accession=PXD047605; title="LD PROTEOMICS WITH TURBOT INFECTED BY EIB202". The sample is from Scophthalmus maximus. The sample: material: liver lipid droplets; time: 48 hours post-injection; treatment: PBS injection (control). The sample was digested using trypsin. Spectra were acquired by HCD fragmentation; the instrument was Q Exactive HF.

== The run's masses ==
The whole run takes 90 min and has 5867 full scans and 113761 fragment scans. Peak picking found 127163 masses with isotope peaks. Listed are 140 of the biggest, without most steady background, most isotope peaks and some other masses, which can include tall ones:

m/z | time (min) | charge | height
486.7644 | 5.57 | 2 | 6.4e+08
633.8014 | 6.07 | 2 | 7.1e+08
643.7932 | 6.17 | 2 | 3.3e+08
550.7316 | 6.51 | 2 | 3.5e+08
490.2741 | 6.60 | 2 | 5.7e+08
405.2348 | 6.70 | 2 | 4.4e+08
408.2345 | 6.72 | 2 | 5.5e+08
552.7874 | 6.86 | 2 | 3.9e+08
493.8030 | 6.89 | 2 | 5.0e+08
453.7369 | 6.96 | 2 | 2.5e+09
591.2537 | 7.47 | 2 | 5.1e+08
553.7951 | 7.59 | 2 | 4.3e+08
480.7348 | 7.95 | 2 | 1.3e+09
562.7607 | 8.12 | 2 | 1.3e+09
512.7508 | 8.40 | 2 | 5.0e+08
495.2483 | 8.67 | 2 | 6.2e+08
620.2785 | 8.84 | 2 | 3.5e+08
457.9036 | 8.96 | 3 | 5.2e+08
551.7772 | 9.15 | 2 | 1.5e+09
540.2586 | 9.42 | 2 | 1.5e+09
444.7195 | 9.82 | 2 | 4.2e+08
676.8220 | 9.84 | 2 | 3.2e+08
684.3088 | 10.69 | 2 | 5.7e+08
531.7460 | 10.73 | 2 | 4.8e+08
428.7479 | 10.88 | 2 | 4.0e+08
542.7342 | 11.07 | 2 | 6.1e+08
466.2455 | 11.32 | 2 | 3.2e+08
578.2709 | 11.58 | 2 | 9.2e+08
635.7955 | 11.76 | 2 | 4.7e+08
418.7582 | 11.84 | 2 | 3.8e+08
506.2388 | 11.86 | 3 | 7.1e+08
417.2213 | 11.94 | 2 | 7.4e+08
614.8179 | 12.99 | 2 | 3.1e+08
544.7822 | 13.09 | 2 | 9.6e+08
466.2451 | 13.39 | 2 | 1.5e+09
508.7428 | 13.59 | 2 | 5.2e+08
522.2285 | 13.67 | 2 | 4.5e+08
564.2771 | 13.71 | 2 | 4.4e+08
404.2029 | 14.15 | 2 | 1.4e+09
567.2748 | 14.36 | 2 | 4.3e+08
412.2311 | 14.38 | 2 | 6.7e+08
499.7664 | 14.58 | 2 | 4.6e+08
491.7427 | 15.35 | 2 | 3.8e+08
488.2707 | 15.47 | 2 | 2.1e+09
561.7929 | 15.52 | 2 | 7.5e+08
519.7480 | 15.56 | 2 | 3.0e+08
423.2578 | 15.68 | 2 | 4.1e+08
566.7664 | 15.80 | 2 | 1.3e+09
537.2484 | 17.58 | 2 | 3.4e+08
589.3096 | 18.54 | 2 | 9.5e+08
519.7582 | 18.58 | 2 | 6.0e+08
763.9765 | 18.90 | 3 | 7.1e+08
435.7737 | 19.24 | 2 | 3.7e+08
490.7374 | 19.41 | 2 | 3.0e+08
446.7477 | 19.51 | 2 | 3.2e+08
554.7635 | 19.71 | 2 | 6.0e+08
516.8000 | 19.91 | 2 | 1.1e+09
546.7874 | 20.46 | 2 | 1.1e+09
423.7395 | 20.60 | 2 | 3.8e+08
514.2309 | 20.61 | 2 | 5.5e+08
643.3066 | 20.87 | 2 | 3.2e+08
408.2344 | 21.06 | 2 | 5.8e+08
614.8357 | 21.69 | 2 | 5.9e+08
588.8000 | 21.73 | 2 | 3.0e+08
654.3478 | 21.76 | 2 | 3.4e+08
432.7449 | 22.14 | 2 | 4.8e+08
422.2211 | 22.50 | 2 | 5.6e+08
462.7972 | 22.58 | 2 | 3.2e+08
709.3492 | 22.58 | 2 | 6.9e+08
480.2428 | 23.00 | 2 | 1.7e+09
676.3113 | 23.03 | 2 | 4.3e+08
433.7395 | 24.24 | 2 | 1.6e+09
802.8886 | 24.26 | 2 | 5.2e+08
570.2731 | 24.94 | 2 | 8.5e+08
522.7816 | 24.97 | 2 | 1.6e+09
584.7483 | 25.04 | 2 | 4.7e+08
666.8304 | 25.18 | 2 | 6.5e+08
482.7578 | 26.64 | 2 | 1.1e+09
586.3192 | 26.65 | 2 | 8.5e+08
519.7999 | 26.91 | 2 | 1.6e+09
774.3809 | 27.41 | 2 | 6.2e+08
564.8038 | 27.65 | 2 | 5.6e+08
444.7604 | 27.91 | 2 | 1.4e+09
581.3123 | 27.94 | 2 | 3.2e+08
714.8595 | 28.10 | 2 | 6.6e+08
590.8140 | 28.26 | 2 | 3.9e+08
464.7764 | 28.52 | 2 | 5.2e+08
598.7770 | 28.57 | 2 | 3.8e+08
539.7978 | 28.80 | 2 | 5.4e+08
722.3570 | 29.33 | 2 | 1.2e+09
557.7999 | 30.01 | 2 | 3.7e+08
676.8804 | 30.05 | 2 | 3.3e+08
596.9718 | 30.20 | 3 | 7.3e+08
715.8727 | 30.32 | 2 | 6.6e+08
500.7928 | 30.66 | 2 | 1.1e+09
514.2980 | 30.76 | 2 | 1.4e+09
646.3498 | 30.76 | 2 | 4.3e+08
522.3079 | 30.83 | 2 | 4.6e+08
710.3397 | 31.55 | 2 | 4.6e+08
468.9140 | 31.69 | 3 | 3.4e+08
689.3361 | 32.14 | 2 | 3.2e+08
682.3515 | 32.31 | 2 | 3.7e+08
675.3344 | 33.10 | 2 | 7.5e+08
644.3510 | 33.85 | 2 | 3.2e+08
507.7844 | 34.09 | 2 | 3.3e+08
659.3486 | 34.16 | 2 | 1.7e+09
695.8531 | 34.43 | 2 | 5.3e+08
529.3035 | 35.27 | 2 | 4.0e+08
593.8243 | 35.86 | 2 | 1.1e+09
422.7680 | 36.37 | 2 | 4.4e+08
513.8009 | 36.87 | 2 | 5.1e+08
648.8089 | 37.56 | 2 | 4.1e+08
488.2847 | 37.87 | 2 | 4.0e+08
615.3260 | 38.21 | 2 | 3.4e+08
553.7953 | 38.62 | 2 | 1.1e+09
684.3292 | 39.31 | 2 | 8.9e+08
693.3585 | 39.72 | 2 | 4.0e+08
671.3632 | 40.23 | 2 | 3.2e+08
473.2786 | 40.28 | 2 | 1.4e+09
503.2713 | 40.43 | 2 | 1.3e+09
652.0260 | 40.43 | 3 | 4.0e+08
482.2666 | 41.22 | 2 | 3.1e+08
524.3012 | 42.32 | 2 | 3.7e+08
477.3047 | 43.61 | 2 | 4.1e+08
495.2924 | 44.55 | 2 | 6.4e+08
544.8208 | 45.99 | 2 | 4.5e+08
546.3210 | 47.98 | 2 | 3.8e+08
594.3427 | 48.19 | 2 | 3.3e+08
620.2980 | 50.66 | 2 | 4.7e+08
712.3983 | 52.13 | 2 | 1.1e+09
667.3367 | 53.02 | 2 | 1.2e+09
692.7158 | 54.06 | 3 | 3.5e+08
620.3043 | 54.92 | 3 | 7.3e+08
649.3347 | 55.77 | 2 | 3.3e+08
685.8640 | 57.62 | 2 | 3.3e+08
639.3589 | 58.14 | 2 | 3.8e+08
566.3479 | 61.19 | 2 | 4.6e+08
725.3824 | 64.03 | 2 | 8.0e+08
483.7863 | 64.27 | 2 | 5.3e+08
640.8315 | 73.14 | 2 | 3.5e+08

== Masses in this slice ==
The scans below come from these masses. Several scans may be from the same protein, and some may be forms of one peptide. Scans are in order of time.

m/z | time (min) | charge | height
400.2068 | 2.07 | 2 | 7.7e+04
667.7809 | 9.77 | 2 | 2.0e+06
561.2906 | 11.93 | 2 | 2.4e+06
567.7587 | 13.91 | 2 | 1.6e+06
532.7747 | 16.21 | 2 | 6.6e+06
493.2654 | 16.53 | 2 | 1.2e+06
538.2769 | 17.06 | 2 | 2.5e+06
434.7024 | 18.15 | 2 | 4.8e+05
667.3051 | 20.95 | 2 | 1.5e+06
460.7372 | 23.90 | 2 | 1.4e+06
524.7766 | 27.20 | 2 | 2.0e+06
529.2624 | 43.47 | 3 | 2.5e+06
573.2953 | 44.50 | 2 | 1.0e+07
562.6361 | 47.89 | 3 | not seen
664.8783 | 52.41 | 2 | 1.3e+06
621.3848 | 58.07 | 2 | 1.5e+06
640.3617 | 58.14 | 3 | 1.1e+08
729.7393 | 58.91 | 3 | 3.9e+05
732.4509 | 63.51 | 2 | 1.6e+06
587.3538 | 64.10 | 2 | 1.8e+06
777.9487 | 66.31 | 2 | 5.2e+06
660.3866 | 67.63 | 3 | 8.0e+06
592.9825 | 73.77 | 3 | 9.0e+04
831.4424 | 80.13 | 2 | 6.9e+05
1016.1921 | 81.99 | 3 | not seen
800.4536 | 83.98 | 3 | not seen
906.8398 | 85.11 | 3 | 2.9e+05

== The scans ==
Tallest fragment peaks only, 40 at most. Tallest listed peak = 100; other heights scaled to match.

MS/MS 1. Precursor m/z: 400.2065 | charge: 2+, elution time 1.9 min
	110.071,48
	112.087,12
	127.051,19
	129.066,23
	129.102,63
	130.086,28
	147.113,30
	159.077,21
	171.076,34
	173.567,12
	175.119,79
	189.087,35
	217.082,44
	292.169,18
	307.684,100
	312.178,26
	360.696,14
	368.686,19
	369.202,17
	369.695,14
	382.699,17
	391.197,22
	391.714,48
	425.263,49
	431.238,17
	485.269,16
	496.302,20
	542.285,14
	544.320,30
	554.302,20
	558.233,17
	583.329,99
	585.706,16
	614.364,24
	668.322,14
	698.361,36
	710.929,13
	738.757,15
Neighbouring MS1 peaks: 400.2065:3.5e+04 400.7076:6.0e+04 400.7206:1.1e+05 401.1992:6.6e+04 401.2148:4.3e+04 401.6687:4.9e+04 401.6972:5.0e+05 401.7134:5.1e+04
Fragment ions: 583.329 y5; 175.119 y1; 425.263 y3; 110.071 Imm-H; 217.082 b2; 698.361 y6; 189.087 a2; 312.178 y2; 391.197 p-H2O 2+; 159.077 int. SA; 496.302 y4; 292.169 y5 2+; 112.087 Imm-R-NH3
Ranking:
- TDSAIHR | medium, 65%
- TDSALHR | very low, 30%

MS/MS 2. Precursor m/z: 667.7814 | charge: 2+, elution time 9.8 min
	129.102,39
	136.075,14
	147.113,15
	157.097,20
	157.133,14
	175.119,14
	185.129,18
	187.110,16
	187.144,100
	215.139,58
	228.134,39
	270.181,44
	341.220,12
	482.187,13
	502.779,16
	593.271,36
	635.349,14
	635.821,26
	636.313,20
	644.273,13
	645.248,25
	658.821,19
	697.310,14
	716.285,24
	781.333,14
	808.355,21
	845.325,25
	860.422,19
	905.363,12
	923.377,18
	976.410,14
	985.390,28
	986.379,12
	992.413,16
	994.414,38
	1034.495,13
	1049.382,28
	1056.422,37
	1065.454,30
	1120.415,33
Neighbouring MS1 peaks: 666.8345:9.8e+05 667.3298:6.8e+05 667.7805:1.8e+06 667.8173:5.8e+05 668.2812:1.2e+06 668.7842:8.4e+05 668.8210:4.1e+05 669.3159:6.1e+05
Fragment ions: 187.144 a2; 215.139 b2; 1056.422 y9-CH4SO; 1120.415 y9; 1049.382 y8; 985.390 y8-CH4SO; 845.325 y6; 645.248 y4; 716.285 y5; 781.333 y6-CH4SO; 136.075 Imm-Y; 175.119 y1; 482.187 y3
Ranking:
- TLAGM[Oxidation]EAYC[Carbamidomethyl]M[Oxidation]R | high, 99%

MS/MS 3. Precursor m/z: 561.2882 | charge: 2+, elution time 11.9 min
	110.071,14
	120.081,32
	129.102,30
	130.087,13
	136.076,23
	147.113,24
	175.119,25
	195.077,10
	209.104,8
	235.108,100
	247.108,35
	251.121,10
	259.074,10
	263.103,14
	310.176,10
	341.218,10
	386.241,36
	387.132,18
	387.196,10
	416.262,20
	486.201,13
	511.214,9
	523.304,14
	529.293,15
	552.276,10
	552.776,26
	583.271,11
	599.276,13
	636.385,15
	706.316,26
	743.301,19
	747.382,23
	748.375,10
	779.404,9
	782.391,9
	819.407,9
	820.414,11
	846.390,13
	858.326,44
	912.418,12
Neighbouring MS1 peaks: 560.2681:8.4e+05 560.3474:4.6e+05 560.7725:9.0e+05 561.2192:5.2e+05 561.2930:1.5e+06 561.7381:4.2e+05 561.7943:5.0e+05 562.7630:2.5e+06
Fragment ions: 386.241 y4; 129.102 y1-H2O; 552.776 p-NH3 2+; 147.113 y1; 387.132 b3; 636.385 y6; 529.293 p-CH4SO 2+; 523.304 y5; 110.071 Imm-H; 599.276 b5; 130.087 y1-NH3; 486.201 b4; 310.176 y6-NH3 2+; 259.074 b2; 341.218 int. QVL; 195.077 b2-CH4SO
Ranking:
- [Gln->pyro-Glu]-QM[Oxidation]QVLHPAAK | fairly high, 90%

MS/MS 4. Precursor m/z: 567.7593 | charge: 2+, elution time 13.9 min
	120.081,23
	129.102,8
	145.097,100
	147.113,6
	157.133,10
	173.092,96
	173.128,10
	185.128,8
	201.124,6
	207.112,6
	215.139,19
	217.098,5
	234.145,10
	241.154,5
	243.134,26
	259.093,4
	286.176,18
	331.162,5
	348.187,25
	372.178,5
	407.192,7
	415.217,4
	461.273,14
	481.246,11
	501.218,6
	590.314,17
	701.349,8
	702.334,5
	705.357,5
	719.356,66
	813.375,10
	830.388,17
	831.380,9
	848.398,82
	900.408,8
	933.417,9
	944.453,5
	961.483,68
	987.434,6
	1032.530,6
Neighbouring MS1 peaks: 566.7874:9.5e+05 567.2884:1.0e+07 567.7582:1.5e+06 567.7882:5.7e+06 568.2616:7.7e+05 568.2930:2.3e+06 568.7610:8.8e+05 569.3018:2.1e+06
Fragment ions: 120.081 Imm-F; 813.375 y6; 129.102 y1-H2O; 900.408 y7; 407.192 y6 2+; 147.113 y1; 207.112 a2; 987.434 y8; 217.098 b2-H2O
Ranking:
- FSSPDYYQK | fairly high, 90%
Probably co-isolated: TALEEEINSK (2+), giving 173.092 b2; 234.145 y2; 286.176 b3; 348.187 y3; 415.217 b4; 461.273 y4; 590.314 y5; 719.356 y6; 848.398 y7; 961.483 y8

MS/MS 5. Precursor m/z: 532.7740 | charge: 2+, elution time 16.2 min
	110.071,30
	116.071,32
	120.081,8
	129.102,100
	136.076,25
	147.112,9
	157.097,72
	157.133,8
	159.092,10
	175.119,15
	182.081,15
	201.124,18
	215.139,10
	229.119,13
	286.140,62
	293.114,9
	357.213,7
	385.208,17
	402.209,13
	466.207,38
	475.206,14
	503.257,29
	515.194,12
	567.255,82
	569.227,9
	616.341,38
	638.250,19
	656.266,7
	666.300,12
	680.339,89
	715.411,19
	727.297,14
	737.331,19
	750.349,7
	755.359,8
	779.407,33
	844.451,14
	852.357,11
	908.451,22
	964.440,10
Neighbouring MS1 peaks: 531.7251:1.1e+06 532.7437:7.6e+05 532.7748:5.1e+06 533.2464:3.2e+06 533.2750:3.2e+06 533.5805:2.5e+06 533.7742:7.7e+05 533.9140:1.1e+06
Fragment ions: 129.102 a2; 680.339 y6; 567.255 y5; 157.097 b2; 286.140 b3; 616.341 y6-CH4SO; 466.207 y4; 779.407 y7; 503.257 y5-CH4SO; 908.451 y8; 715.411 y7-CH4SO; 201.124 int. VE-CO; 385.208 b4; 175.119 y1; 844.451 y8-CH4SO; 402.209 y4-CH4SO; 229.119 int. VE; 215.139 int. LT; 357.213 a4
Ranking:
- GVEVLTGM[Oxidation]SR | high, 99%

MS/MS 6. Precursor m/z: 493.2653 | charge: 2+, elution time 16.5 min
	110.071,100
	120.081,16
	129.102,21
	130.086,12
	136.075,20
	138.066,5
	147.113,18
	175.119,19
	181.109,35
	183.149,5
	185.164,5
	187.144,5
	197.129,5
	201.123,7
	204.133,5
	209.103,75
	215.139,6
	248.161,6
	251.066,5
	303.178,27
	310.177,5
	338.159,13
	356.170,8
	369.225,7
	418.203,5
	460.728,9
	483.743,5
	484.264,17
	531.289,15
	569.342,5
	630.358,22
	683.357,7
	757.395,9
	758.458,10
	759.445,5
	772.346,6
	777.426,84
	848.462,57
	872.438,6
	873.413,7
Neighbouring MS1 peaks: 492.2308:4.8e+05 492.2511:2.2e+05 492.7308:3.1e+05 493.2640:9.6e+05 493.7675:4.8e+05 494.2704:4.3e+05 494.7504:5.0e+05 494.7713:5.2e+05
Fragment ions: 110.071 Imm-H; 777.426 y7; 209.103 b2; 848.462 y8; 181.109 a2; 303.178 y3; 630.358 y6; 175.119 y1; 484.264 p-H2O 2+; 120.081 Imm-F; 531.289 y5; 338.159 b3-H2O; 356.170 b3; 683.357 b6; 418.203 y4
Ranking:
- HAFVLDAGR | high, 99%

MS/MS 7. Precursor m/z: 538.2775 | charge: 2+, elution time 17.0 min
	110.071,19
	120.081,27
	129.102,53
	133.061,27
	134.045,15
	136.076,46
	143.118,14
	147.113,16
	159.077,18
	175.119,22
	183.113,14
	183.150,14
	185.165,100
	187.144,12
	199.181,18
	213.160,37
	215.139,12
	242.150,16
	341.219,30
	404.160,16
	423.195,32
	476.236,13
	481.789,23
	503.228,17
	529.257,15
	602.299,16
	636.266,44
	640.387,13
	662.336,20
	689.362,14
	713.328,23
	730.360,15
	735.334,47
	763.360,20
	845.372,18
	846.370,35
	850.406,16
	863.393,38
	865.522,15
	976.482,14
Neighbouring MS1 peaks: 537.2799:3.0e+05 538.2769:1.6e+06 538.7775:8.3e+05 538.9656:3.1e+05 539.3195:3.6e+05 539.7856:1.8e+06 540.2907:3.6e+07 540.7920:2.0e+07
Fragment ions: 185.165 a2; 735.334 y6; 636.266 y5; 863.393 y7; 213.160 b2; 846.370 y7-NH3; 423.195 y7-H2O 2+; 341.219 b3; 503.228 int. VC[Carbamidomethyl]DK; 404.160 int. C[Carbamidomethyl]DK; 242.150 int. LQ; 134.045 y1; 976.482 y8; 476.236 y4
Ranking:
- VLQVC[Carbamidomethyl]DKVD | high, 99%

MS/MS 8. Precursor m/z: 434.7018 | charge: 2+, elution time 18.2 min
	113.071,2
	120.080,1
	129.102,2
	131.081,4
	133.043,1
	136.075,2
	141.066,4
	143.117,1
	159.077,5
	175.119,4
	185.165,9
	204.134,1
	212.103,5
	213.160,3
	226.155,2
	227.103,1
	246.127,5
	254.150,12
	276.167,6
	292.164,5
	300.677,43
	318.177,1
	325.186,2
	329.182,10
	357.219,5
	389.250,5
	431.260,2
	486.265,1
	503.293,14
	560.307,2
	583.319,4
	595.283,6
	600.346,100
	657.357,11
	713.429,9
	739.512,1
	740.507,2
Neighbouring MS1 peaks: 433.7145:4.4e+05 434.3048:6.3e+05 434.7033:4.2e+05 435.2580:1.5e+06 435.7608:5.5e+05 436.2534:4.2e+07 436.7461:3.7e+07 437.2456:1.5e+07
Fragment ions: 276.167 y2; 595.283 y5; 246.127 a2; 175.119 y1; 133.043 a1; 120.080 Imm-F
Ranking:
- C[Carbamidomethyl]LGFDTR | fairly high, 90%

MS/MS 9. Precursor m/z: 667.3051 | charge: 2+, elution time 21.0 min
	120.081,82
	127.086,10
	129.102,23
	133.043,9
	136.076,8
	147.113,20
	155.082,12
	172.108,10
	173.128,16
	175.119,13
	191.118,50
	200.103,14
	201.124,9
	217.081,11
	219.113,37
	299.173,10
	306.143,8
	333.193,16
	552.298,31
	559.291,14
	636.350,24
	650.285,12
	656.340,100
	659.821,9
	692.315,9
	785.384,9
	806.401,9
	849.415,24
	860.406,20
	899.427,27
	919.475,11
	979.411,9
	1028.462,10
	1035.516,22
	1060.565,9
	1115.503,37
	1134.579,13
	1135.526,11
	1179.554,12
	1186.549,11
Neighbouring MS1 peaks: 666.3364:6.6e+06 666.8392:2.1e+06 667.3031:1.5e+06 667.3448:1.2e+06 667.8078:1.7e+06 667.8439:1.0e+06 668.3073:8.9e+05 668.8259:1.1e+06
Fragment ions: 656.340 y5; 120.081 Imm-F; 191.118 a2; 219.113 b2; 1115.503 y9; 899.427 y7; 129.102 y1-H2O; 147.113 y1; 333.193 y2; 559.291 y4; 1186.549 y10; 217.081 int. SE; 1028.462 y8; 785.384 y6; 306.143 b3
Ranking:
- FASENEPPEWK | high, 99%
Probably co-isolated: QAVSVC[Carbamidomethyl]TELQAK (2+), giving 200.103 b2; 299.173 b3; 849.415 y7; 1035.516 y9; 1134.579 y10

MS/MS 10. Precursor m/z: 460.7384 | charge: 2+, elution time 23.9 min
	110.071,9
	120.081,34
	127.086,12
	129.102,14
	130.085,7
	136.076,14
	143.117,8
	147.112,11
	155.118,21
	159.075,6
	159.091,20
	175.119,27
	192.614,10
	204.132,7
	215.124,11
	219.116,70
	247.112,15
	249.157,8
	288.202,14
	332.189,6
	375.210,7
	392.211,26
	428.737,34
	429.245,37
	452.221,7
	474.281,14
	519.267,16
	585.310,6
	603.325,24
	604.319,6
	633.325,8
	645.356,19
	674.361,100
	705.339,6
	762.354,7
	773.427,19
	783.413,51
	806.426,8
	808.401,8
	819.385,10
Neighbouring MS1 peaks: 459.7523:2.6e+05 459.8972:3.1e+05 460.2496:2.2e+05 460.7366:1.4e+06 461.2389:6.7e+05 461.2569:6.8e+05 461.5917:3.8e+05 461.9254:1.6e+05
Fragment ions: 674.361 y5; 219.116 a2; 428.737 p-CH4SO 2+; 175.119 y1; 603.325 y4; 159.091 Imm-W; 773.427 y6; 247.112 b2; 474.281 y3; 288.202 y2; 452.221 p-NH3 2+; 585.310 y4-H2O
Ranking:
- M[Oxidation]VAEWIR | high, 98%

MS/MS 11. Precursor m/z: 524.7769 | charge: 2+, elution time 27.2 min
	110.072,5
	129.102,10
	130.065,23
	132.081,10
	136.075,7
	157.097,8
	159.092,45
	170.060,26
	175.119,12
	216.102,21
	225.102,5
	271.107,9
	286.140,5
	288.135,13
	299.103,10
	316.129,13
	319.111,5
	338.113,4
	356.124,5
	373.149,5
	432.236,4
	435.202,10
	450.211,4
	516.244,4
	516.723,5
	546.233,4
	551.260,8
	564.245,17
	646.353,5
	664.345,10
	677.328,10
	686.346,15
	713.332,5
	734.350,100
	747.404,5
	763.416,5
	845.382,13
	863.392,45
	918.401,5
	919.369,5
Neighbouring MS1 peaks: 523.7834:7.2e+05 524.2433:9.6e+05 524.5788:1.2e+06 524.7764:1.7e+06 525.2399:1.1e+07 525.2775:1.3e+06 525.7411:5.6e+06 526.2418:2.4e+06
Compared with scan 5, the neutral mass is about 15.99 Da lighter. Shared peaks include scan 5's b2, b3 and y1. Moved by the same mass: scan 5's y4 to 450.211, y5 to 551.260, y6 to 664.345, y7 to 763.416.
Fragment ions: 175.119 y1; 129.102 a2; 664.345 y6; 157.097 b2; 551.260 y5; 763.416 y7; 286.140 b3; 450.211 y4
Ranking:
- GVEVLTGMSR | fairly high, 90%

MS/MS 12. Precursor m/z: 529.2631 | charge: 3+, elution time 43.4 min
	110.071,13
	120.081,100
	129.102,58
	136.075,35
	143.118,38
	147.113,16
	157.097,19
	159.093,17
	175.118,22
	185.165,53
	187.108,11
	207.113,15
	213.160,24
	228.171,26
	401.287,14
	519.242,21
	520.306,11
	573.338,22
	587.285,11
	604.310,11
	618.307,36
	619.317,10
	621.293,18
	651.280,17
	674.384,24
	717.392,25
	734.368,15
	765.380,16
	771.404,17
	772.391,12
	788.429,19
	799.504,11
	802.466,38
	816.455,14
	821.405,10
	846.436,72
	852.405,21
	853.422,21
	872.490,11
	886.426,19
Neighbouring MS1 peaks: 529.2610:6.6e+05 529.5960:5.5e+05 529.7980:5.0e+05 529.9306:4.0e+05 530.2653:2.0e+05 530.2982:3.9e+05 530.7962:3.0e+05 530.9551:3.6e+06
Fragment ions: 120.081 Imm-F; 129.102 y1-H2O; 618.307 y5; 852.405 y7; 519.242 y4; 621.293 b5; 765.380 y6; 147.113 y1; 734.368 b6; 821.405 b7
Ranking:
- TKEDFLSFVDEQK | high, 98%

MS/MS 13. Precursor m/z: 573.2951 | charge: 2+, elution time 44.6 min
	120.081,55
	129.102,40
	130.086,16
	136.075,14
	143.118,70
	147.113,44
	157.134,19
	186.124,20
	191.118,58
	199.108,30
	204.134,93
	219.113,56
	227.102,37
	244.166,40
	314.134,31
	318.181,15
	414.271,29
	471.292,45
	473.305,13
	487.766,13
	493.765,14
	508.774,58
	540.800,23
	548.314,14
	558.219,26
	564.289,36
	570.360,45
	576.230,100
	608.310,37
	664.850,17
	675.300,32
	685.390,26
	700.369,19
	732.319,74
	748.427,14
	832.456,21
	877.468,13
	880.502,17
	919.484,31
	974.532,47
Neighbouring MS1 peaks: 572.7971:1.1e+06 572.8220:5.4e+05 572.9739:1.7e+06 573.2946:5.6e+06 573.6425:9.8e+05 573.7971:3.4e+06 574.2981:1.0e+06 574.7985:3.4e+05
Fragment ions: 732.319 b6; 120.081 Imm-F; 471.292 y5; 147.113 y1; 129.102 y1-H2O; 564.289 p-H2O 2+; 675.300 b5; 414.271 y4; 130.086 y1-NH3
Ranking:
- [Acetyl]-MAWFPGPGLK | very low, 30%
- something else | medium, 70%

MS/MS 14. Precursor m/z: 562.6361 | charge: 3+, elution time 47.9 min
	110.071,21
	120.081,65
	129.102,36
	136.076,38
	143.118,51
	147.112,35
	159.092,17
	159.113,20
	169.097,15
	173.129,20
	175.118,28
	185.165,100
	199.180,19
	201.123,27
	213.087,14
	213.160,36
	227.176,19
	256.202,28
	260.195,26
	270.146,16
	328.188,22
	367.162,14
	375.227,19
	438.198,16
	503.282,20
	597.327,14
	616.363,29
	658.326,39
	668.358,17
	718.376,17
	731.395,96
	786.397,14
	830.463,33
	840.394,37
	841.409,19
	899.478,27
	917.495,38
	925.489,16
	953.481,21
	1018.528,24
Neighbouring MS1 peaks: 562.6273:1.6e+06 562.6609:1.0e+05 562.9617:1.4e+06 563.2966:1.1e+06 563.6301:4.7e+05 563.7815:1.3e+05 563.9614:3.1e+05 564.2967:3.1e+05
Fragment ions: 185.165 a2; 731.395 y6; 917.495 y8; 213.160 b2; 129.102 y1-H2O; 147.112 y1; 830.463 y7; 616.363 y5; 899.478 y8-H2O; 260.195 y2; 1018.528 y9; 328.188 b3; 503.282 y4; 375.227 y3; 668.358 b7; 270.146 int. PAT; 169.097 int. PA; 597.327 b6; 213.087 int. DP
Ranking:
- VIDPATATSVDLQDIK | high, 99%

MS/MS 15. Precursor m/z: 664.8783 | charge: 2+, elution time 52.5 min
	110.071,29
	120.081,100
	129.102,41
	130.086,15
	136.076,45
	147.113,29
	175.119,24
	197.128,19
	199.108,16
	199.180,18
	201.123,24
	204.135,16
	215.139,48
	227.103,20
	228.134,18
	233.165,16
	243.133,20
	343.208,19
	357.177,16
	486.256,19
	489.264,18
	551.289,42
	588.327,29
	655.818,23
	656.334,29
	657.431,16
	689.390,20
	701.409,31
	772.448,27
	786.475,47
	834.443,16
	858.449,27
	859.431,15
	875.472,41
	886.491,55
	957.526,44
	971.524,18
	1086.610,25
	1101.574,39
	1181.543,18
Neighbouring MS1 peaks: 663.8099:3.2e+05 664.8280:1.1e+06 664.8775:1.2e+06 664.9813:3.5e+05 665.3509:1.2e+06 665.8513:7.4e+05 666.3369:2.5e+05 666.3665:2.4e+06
Fragment ions: 215.139 a2; 786.475 y7; 129.102 y1-H2O; 147.113 y1; 1086.610 y10; 243.133 b2; 657.431 y6; 130.086 y1-NH3
Ranking:
- ELSNVEALVNLK | fairly high, 90%

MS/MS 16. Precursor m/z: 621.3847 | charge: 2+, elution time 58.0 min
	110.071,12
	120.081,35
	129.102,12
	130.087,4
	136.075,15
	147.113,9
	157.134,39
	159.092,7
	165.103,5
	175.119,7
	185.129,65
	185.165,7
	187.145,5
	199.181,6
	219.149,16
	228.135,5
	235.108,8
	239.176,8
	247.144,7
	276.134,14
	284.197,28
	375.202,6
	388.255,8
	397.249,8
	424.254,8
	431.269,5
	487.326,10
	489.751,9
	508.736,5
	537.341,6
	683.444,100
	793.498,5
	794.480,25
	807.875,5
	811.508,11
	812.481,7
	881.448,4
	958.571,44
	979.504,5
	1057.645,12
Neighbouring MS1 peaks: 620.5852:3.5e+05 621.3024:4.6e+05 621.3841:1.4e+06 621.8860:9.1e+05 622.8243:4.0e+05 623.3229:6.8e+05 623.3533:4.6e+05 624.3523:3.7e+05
Fragment ions: 683.444 y6; 185.129 b2; 958.571 y8; 157.134 a2; 120.081 Imm-F; 284.197 b3; 794.480 y7-NH3; 219.149 int. VF-CO; 276.134 int. FQ; 1057.645 y9; 129.102 y1-H2O; 811.508 y7; 487.326 y4; 147.113 y1; 388.255 y3; 424.254 int. QPVV; 247.144 int. VF; 537.341 int. PVVQL; 375.202 int. VFQ; 228.135 int. VQ; 431.269 b4; 130.087 y1-NH3
Ranking:
- ALVFQPVVQLK | high, 99%

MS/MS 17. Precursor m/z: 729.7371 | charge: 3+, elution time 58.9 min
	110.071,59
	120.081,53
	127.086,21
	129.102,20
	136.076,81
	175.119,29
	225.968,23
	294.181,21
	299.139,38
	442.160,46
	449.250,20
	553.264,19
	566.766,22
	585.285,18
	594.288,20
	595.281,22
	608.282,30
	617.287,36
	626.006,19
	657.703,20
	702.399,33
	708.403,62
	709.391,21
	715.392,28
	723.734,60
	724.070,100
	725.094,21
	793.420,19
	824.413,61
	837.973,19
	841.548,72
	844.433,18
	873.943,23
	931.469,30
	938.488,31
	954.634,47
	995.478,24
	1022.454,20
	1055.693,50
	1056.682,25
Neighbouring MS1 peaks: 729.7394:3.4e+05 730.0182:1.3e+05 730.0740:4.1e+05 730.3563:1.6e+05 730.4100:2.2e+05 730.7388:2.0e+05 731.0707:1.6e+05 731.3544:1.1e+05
Fragment ions: 724.070 p-NH3 3+; 841.548 y7; 708.403 p-CH4SO 3+; 723.734 p-H2O 3+; 110.071 Imm-H; 1055.693 y9; 954.634 y8; 617.287 b12 2+; 608.282 b12-H2O 2+; 931.469 b10-CH4SO; 175.119 y1; 995.478 b10; 566.766 b11 2+; 294.181 b3-H2O; 449.250 b4; 626.006 y17 3+; 844.433 b16 2+
Ranking:
- TPLHM[Oxidation]AAAEGHTIIVELLVR | fairly high, 90%

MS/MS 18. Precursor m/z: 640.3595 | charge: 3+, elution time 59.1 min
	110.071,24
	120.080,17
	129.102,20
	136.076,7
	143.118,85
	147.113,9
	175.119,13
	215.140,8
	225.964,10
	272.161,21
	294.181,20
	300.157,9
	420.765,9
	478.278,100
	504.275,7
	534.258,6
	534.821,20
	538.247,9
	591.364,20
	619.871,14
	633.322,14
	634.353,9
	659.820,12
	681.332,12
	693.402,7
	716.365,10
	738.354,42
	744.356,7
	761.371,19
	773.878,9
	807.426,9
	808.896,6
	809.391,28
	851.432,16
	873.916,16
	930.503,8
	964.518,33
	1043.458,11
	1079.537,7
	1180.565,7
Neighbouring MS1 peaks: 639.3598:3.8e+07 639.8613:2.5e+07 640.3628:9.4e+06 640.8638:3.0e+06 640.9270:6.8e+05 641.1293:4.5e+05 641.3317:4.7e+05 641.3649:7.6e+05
Fragment ions: 478.278 b8 2+; 738.354 y7; 964.518 y9; 591.364 b10 2+; 534.821 b9 2+; 120.080 Imm-F; 851.432 y8; 619.871 b11 2+; 175.119 y1; 681.332 y6; 634.353 p-H2O 3+; 300.157 int. ALD; 420.765 b7 2+; 1079.537 y10; 693.402 b12 2+; 534.258 y5
Ranking:
- RRPVFALDLLGFGQSSR | fairly high, 90%

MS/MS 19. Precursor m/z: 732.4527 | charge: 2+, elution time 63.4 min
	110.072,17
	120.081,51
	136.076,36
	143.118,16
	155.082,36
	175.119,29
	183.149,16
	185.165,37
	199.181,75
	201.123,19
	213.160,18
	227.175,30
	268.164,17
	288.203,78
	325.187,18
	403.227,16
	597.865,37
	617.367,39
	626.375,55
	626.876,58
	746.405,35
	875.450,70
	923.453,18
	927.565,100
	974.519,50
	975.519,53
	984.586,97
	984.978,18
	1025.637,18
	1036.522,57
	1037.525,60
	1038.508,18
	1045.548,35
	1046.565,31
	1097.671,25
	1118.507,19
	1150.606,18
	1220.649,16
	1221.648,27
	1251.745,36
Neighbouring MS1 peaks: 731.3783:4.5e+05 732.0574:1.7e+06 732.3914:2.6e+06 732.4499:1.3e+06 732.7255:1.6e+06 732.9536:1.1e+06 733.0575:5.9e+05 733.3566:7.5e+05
Fragment ions: 927.565 y8; 984.586 y9; 288.203 y2; 626.876 y12 2+ 13C; 626.375 y12 2+; 617.367 y12-H2O 2+; 185.165 a2; 597.865 y11 2+; 1251.745 y12; 175.119 y1; 1097.671 y10; 213.160 b2; 325.187 int. GPLG; 268.164 int. GPL
Ranking:
- LVGPLGPTLVQTLR | high, 99%

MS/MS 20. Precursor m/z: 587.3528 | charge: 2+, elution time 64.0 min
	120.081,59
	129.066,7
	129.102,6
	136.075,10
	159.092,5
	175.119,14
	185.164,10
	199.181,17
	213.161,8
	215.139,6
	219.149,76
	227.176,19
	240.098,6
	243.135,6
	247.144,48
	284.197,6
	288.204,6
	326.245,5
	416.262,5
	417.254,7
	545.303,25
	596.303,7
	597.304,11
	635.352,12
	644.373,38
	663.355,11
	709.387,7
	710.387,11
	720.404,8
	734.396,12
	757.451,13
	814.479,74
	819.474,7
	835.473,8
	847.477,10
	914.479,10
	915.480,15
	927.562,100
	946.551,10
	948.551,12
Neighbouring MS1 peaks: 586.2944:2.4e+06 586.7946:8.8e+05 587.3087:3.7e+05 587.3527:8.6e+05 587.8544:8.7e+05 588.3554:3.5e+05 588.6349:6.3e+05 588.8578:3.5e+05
Fragment ions: 927.562 y8; 219.149 a2; 814.479 y7; 120.081 Imm-F; 247.144 b2; 644.373 y5; 545.303 y4; 175.119 y1; 757.451 y6; 185.164 int. VL-CO; 213.161 int. VL; 417.254 b4; 284.197 int. LGL; 288.204 y2; 416.262 y3
Ranking:
- FVLGLVEQLR | high, 99%

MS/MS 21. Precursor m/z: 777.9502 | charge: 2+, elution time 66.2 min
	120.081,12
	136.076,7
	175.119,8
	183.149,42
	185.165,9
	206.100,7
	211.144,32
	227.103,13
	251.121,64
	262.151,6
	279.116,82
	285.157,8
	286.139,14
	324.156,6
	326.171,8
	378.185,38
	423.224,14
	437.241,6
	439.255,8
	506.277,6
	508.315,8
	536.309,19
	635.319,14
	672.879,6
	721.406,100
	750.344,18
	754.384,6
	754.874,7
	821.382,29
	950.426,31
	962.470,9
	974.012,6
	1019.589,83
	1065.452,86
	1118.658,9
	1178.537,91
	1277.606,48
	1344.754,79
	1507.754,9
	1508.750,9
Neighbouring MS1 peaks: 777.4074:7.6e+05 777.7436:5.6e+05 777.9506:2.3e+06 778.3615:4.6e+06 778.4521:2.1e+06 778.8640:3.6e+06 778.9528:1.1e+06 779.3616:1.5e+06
Fragment ions: 721.406 y13 2+; 1019.589 y9; 1344.754 y12; 183.149 a2; 211.144 b2; 536.309 b5; 423.224 int. PPEV; 1118.658 y10; 175.119 y1; 326.171 int. PEV; 508.315 a5; 439.255 int. EVPI; 136.076 Imm-Y; 262.151 y2; 324.156 int. PPE; 672.879 y12 2+; 437.241 b4
Ranking:
- LPPEVPITIIYGSR | fairly high, 90%
Probably co-isolated: MFVLDEADEMLSR (2+), giving 279.116 b2; 378.185 b3; 506.277 y4; 635.319 y5; 750.344 y6; 821.382 y7; 950.426 y8; 1065.452 y9; 1178.537 y10; 1277.606 y11

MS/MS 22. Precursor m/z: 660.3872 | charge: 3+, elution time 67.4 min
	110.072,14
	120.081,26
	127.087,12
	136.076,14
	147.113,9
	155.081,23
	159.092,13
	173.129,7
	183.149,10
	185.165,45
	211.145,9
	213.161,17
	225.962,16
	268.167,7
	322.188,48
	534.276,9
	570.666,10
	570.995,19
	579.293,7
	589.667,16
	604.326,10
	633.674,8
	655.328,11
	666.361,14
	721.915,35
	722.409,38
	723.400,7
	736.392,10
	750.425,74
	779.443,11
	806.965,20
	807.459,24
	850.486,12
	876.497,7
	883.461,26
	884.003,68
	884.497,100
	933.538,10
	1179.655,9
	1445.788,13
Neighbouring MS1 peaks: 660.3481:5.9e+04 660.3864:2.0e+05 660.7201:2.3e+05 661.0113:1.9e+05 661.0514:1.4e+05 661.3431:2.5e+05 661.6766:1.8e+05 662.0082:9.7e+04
Fragment ions: 884.497 y16 2+ 13C; 750.425 y13 2+; 884.003 y16 2+; 322.188 y2; 185.165 a2; 721.915 y12 2+; 120.081 Imm-F; 155.081 int. GP; 806.965 y14 2+; 570.995 y15 3+ 13C; 213.161 b2; 589.667 y16 3+; 127.087 int. GP-CO; 183.149 int. PL-CO; 933.538 y17 2+; 570.666 y15 3+; 211.145 int. PL; 268.167 int. GPL
Ranking:
- LVGPLGPTLVQTLRPDFR | fairly high, 90%

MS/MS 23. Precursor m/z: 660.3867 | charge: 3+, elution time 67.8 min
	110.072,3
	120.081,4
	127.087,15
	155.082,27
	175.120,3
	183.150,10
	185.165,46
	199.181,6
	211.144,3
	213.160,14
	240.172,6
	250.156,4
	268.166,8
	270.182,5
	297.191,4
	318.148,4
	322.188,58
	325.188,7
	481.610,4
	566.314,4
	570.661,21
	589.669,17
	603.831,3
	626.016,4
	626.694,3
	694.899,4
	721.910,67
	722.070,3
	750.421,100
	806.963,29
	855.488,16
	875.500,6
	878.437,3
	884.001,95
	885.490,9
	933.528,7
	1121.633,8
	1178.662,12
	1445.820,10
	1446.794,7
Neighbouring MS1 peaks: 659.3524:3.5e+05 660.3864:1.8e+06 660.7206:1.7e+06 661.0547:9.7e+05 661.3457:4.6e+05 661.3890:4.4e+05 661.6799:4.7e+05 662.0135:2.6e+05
Same precursor as scan 22 and at about the same time. Recurring here: that scan's y2, y12 2+, y13 2+, y14 2+, y15 3+, y16 2+, y16 3+ and y17 2+.
Fragment ions: 750.421 y13 2+; 884.001 y16 2+; 721.910 y12 2+; 322.188 y2; 185.165 a2; 806.963 y14 2+; 155.082 int. GP; 570.661 y15 3+; 589.669 y16 3+; 855.488 y15 2+; 127.087 int. GP-CO; 213.160 b2; 183.150 int. PL-CO; 268.166 int. GPL; 325.188 int. GPLG; 933.528 y17 2+; 270.182 b3; 566.314 y9 2+; 120.081 Imm-F; 211.144 int. PL; 175.120 y1
Ranking:
- LVGPLGPTLVQTLRPDFR | high, 99%

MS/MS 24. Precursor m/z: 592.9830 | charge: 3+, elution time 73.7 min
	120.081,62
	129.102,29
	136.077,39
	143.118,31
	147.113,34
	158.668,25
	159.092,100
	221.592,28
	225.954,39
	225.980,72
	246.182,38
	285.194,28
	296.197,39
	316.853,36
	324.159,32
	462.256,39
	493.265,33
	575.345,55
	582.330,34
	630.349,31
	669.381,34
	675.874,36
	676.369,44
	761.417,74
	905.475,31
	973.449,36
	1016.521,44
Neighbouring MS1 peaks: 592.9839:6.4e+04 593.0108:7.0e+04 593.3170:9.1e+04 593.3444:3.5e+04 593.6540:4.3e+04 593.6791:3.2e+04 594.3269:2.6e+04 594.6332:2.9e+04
Fragment ions: 159.092 Imm-W; 761.417 y6; 120.081 Imm-F; 575.345 y5; 1016.521 b9; 462.256 y4; 246.182 y2; 669.381 b6; 582.330 b5; 147.113 y1; 129.102 y1-H2O
Ranking:
- LLFHASFAEWLTDVK | high, 99%

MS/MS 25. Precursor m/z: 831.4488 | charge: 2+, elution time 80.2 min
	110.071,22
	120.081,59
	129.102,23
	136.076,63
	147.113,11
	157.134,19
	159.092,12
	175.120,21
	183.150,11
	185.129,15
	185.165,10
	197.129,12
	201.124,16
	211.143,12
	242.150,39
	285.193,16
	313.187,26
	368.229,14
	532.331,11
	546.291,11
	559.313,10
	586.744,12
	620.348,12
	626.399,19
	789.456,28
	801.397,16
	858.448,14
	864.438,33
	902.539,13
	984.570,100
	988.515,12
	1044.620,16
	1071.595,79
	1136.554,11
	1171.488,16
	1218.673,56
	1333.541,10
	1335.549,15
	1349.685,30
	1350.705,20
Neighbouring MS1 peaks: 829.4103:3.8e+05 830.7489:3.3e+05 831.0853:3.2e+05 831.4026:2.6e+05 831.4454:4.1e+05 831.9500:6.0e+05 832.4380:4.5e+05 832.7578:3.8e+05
Fragment ions: 984.570 y9; 1071.595 y10; 120.081 Imm-F; 1218.673 y11; 242.150 b3; 313.187 b4; 175.120 y1; 626.399 y6; 157.134 a2; 285.193 a4; 185.129 b2; 211.143 int. PL; 183.150 int. PL-CO
Ranking:
- ALGAMFSPFNPLAGLR | high, 99%

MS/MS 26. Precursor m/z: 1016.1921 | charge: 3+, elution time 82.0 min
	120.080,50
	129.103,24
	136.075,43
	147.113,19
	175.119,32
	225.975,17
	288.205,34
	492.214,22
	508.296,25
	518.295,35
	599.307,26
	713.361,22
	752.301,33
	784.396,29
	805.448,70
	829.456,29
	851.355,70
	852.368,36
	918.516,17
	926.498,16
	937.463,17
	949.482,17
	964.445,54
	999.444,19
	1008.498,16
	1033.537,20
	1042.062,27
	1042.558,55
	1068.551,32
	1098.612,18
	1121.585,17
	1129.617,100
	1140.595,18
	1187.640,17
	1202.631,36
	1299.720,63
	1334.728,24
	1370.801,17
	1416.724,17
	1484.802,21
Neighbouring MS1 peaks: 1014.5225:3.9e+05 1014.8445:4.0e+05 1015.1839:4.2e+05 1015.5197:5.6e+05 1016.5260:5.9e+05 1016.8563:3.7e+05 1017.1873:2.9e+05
Fragment ions: 1129.617 y10; 851.355 b8; 805.448 y7; 1299.720 y12; 1042.558 y20 2+ 13C; 964.445 b9; 136.075 Imm-Y; 518.295 y4; 288.205 y2; 752.301 b7; 175.119 y1; 1042.062 y20 2+; 599.307 int. PSTLAE; 508.296 y9 2+; 492.214 b5; 1484.802 y14; 1033.537 y20-NH3 2+; 1098.612 y21 2+; 918.516 y8
Ranking:
- AYADAMEVIPSTLAENAGLNPISTVTELR | fairly high, 90%

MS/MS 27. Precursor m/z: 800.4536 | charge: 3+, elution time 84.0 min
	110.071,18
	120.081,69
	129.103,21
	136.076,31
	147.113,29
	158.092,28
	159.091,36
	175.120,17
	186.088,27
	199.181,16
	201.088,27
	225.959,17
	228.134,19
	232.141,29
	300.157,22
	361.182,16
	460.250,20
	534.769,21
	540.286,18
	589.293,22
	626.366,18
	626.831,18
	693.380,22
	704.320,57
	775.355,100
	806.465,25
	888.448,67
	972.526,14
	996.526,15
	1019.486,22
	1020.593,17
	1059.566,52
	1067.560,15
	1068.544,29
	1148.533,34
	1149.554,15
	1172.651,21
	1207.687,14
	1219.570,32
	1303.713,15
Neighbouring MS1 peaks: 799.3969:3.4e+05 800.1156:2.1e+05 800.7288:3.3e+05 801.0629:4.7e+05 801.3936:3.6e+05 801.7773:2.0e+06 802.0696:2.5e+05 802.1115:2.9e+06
Fragment ions: 120.081 Imm-F; 159.091 Imm-W; 136.076 Imm-Y; 147.113 y1; 1068.544 b20-NH3 2+; 806.465 y8; 693.380 y7; 129.103 y1-H2O; 626.366 b5; 110.071 Imm-H; 540.286 b10 2+; 1020.593 y10
Ranking:
- LYVHIPGGNQLWTLIFSGVGVK selected as M+1 | medium, 65%
- something else | very low, 35%

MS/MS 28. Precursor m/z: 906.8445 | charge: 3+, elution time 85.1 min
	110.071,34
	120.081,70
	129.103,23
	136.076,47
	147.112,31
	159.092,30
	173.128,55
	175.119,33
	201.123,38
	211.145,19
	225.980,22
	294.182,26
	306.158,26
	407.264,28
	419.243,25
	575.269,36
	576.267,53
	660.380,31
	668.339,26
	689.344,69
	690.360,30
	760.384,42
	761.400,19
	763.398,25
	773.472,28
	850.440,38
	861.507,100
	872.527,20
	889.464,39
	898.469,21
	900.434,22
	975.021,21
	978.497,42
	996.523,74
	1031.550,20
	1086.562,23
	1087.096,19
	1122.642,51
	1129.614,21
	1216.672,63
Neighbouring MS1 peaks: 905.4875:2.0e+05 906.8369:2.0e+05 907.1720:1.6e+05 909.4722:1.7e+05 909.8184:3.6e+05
Fragment ions: 861.507 y15 2+; 996.523 b10; 1216.672 y10; 978.497 b10-H2O; 850.440 b9-H2O; 110.071 Imm-H; 175.119 y1; 660.380 y5; 773.472 y6; 407.264 int. PPVL; 668.339 b7; 306.158 y2; 294.182 int. PPV; 419.243 y3; 763.398 b8-H2O; 872.527 y7
Ranking:
- SHALTASLSQPPVLVSQEVLQLLMR selected as M+1 | fairly high, 90%

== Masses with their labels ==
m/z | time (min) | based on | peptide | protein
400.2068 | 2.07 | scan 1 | TDSAIHR (I or L uncertain) | PFKP
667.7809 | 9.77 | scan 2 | TLAGM[Oxidation]EAYC[Carbamidomethyl]M[Oxidation]R | cct4
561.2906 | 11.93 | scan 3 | [Gln->pyro-Glu]-QM[Oxidation]QVLHPAAK | cct4
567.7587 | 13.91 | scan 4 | FSSPDYYQK | TMX1
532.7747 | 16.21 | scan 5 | GVEVLTGM[Oxidation]SR | cct4
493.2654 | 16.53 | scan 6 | HAFVLDAGR | ldah
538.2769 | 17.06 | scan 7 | VLQVC[Carbamidomethyl]DKVD | 1-acylglycerol-3-phosphate O-acyltransferase ABHD5 (A0A2U9AZS9)
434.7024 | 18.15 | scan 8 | C[Carbamidomethyl]LGFDTR | PFKP
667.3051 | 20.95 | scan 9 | FASENEPPEWK | Ran-specific GTPase-activating protein (A0A6A4SM05)
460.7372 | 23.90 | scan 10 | M[Oxidation]VAEWIR | ldah
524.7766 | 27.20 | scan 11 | GVEVLTGMSR | cct4
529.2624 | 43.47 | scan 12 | TKEDFLSFVDEQK | TMX1
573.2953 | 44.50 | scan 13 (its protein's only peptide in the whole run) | [Acetyl]-MAWFPGPGLK (only a guess) | Uncharacterized protein (A0A6A4T9H5), if the peptide is right (rests on one peptide)
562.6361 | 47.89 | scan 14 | VIDPATATSVDLQDIK | cct4
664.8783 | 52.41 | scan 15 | ELSNVEALVNLK | Acidic leucine-rich nuclear phosphoprotein 32 family member (A0A2U9CXC2)
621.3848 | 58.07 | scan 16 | ALVFQPVVQLK | PFKP
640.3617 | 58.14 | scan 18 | RRPVFALDLLGFGQSSR | 1-acylglycerol-3-phosphate O-acyltransferase ABHD5 (A0A2U9AZS9)
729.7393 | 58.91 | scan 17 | TPLHM[Oxidation]AAAEGHTIIVELLVR | Acidic leucine-rich nuclear phosphoprotein 32 family member (A0A2U9CXC2)
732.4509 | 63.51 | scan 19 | LVGPLGPTLVQTLR | 1-acylglycerol-3-phosphate O-acyltransferase ABHD5 (A0A2U9AZS9)
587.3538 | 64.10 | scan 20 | FVLGLVEQLR | ankrd50l
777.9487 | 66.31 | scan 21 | LPPEVPITIIYGSR | 1-acylglycerol-3-phosphate O-acyltransferase ABHD5 (A0A2U9AZS9)
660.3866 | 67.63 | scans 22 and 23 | LVGPLGPTLVQTLRPDFR | 1-acylglycerol-3-phosphate O-acyltransferase ABHD5 (A0A2U9AZS9)
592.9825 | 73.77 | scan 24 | LLFHASFAEWLTDVK | ankrd50l
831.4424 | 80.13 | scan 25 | ALGAMFSPFNPLAGLR | 1-acylglycerol-3-phosphate O-acyltransferase ABHD5 (A0A2U9AZS9)
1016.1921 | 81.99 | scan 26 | AYADAMEVIPSTLAENAGLNPISTVTELR | cct4
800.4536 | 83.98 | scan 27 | LYVHIPGGNQLWTLIFSGVGVK selected as M+1 (uncertain) | 1-acylglycerol-3-phosphate O-acyltransferase ABHD5 (A0A2U9AZS9), if the peptide is right
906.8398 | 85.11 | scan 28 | SHALTASLSQPPVLVSQEVLQLLMR selected as M+1 | ankrd50l

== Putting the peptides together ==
- Scans 1, 8 and 16: 3 peptides of ATP-dependent 6-phosphofructokinase (PFKP, A0A8D3BZ82). These scans cover residues 181-187, 321-327 and 804-814 of its 871 residues.
- Scans 2, 3, 5, 11, 14 and 26: 5 peptides of T-complex protein 1 subunit delta (cct4, A0A8D3DHV7). These scans cover residues 80-89, 144-153, 194-209 and 442-481 of its 539 residues.
- Scans 4 and 12: 2 peptides of Thioredoxin-related transmembrane protein 1 (TMX1, A0A8D3AMW6). These scans cover residues 122-134 and 215-223 of its 352 residues.
- Scans 6 and 10: 2 peptides of Lipid droplet-associated hydrolase (ldah, A0A8D3ARA6). These scans cover residues 369-377 and 382-388 of its 394 residues.
- Scans 7, 18, 19, 21, 22, 23 and 25: 6 peptides of 1-acylglycerol-3-phosphate O-acyltransferase ABHD5 (F2P81_025047, A0A2U9AZS9). These scans cover residues 119-135, 218-251, 302-315 and 359-367 of its 367 residues. Scan 27 may belong here too.
- Scans 15 and 17: 2 peptides of Acidic leucine-rich nuclear phosphoprotein 32 family member (SMAX5B_003111, A0A2U9CXC2). These scans cover residues 73-92 and 553-564 of its 701 residues.
- Scans 20, 24 and 28: 3 peptides of Ankyrin repeat domain 50-like (ankrd50l, A0A8D3D966). These scans cover residues 104-113, 381-395 and 465-489 of its 1403 residues.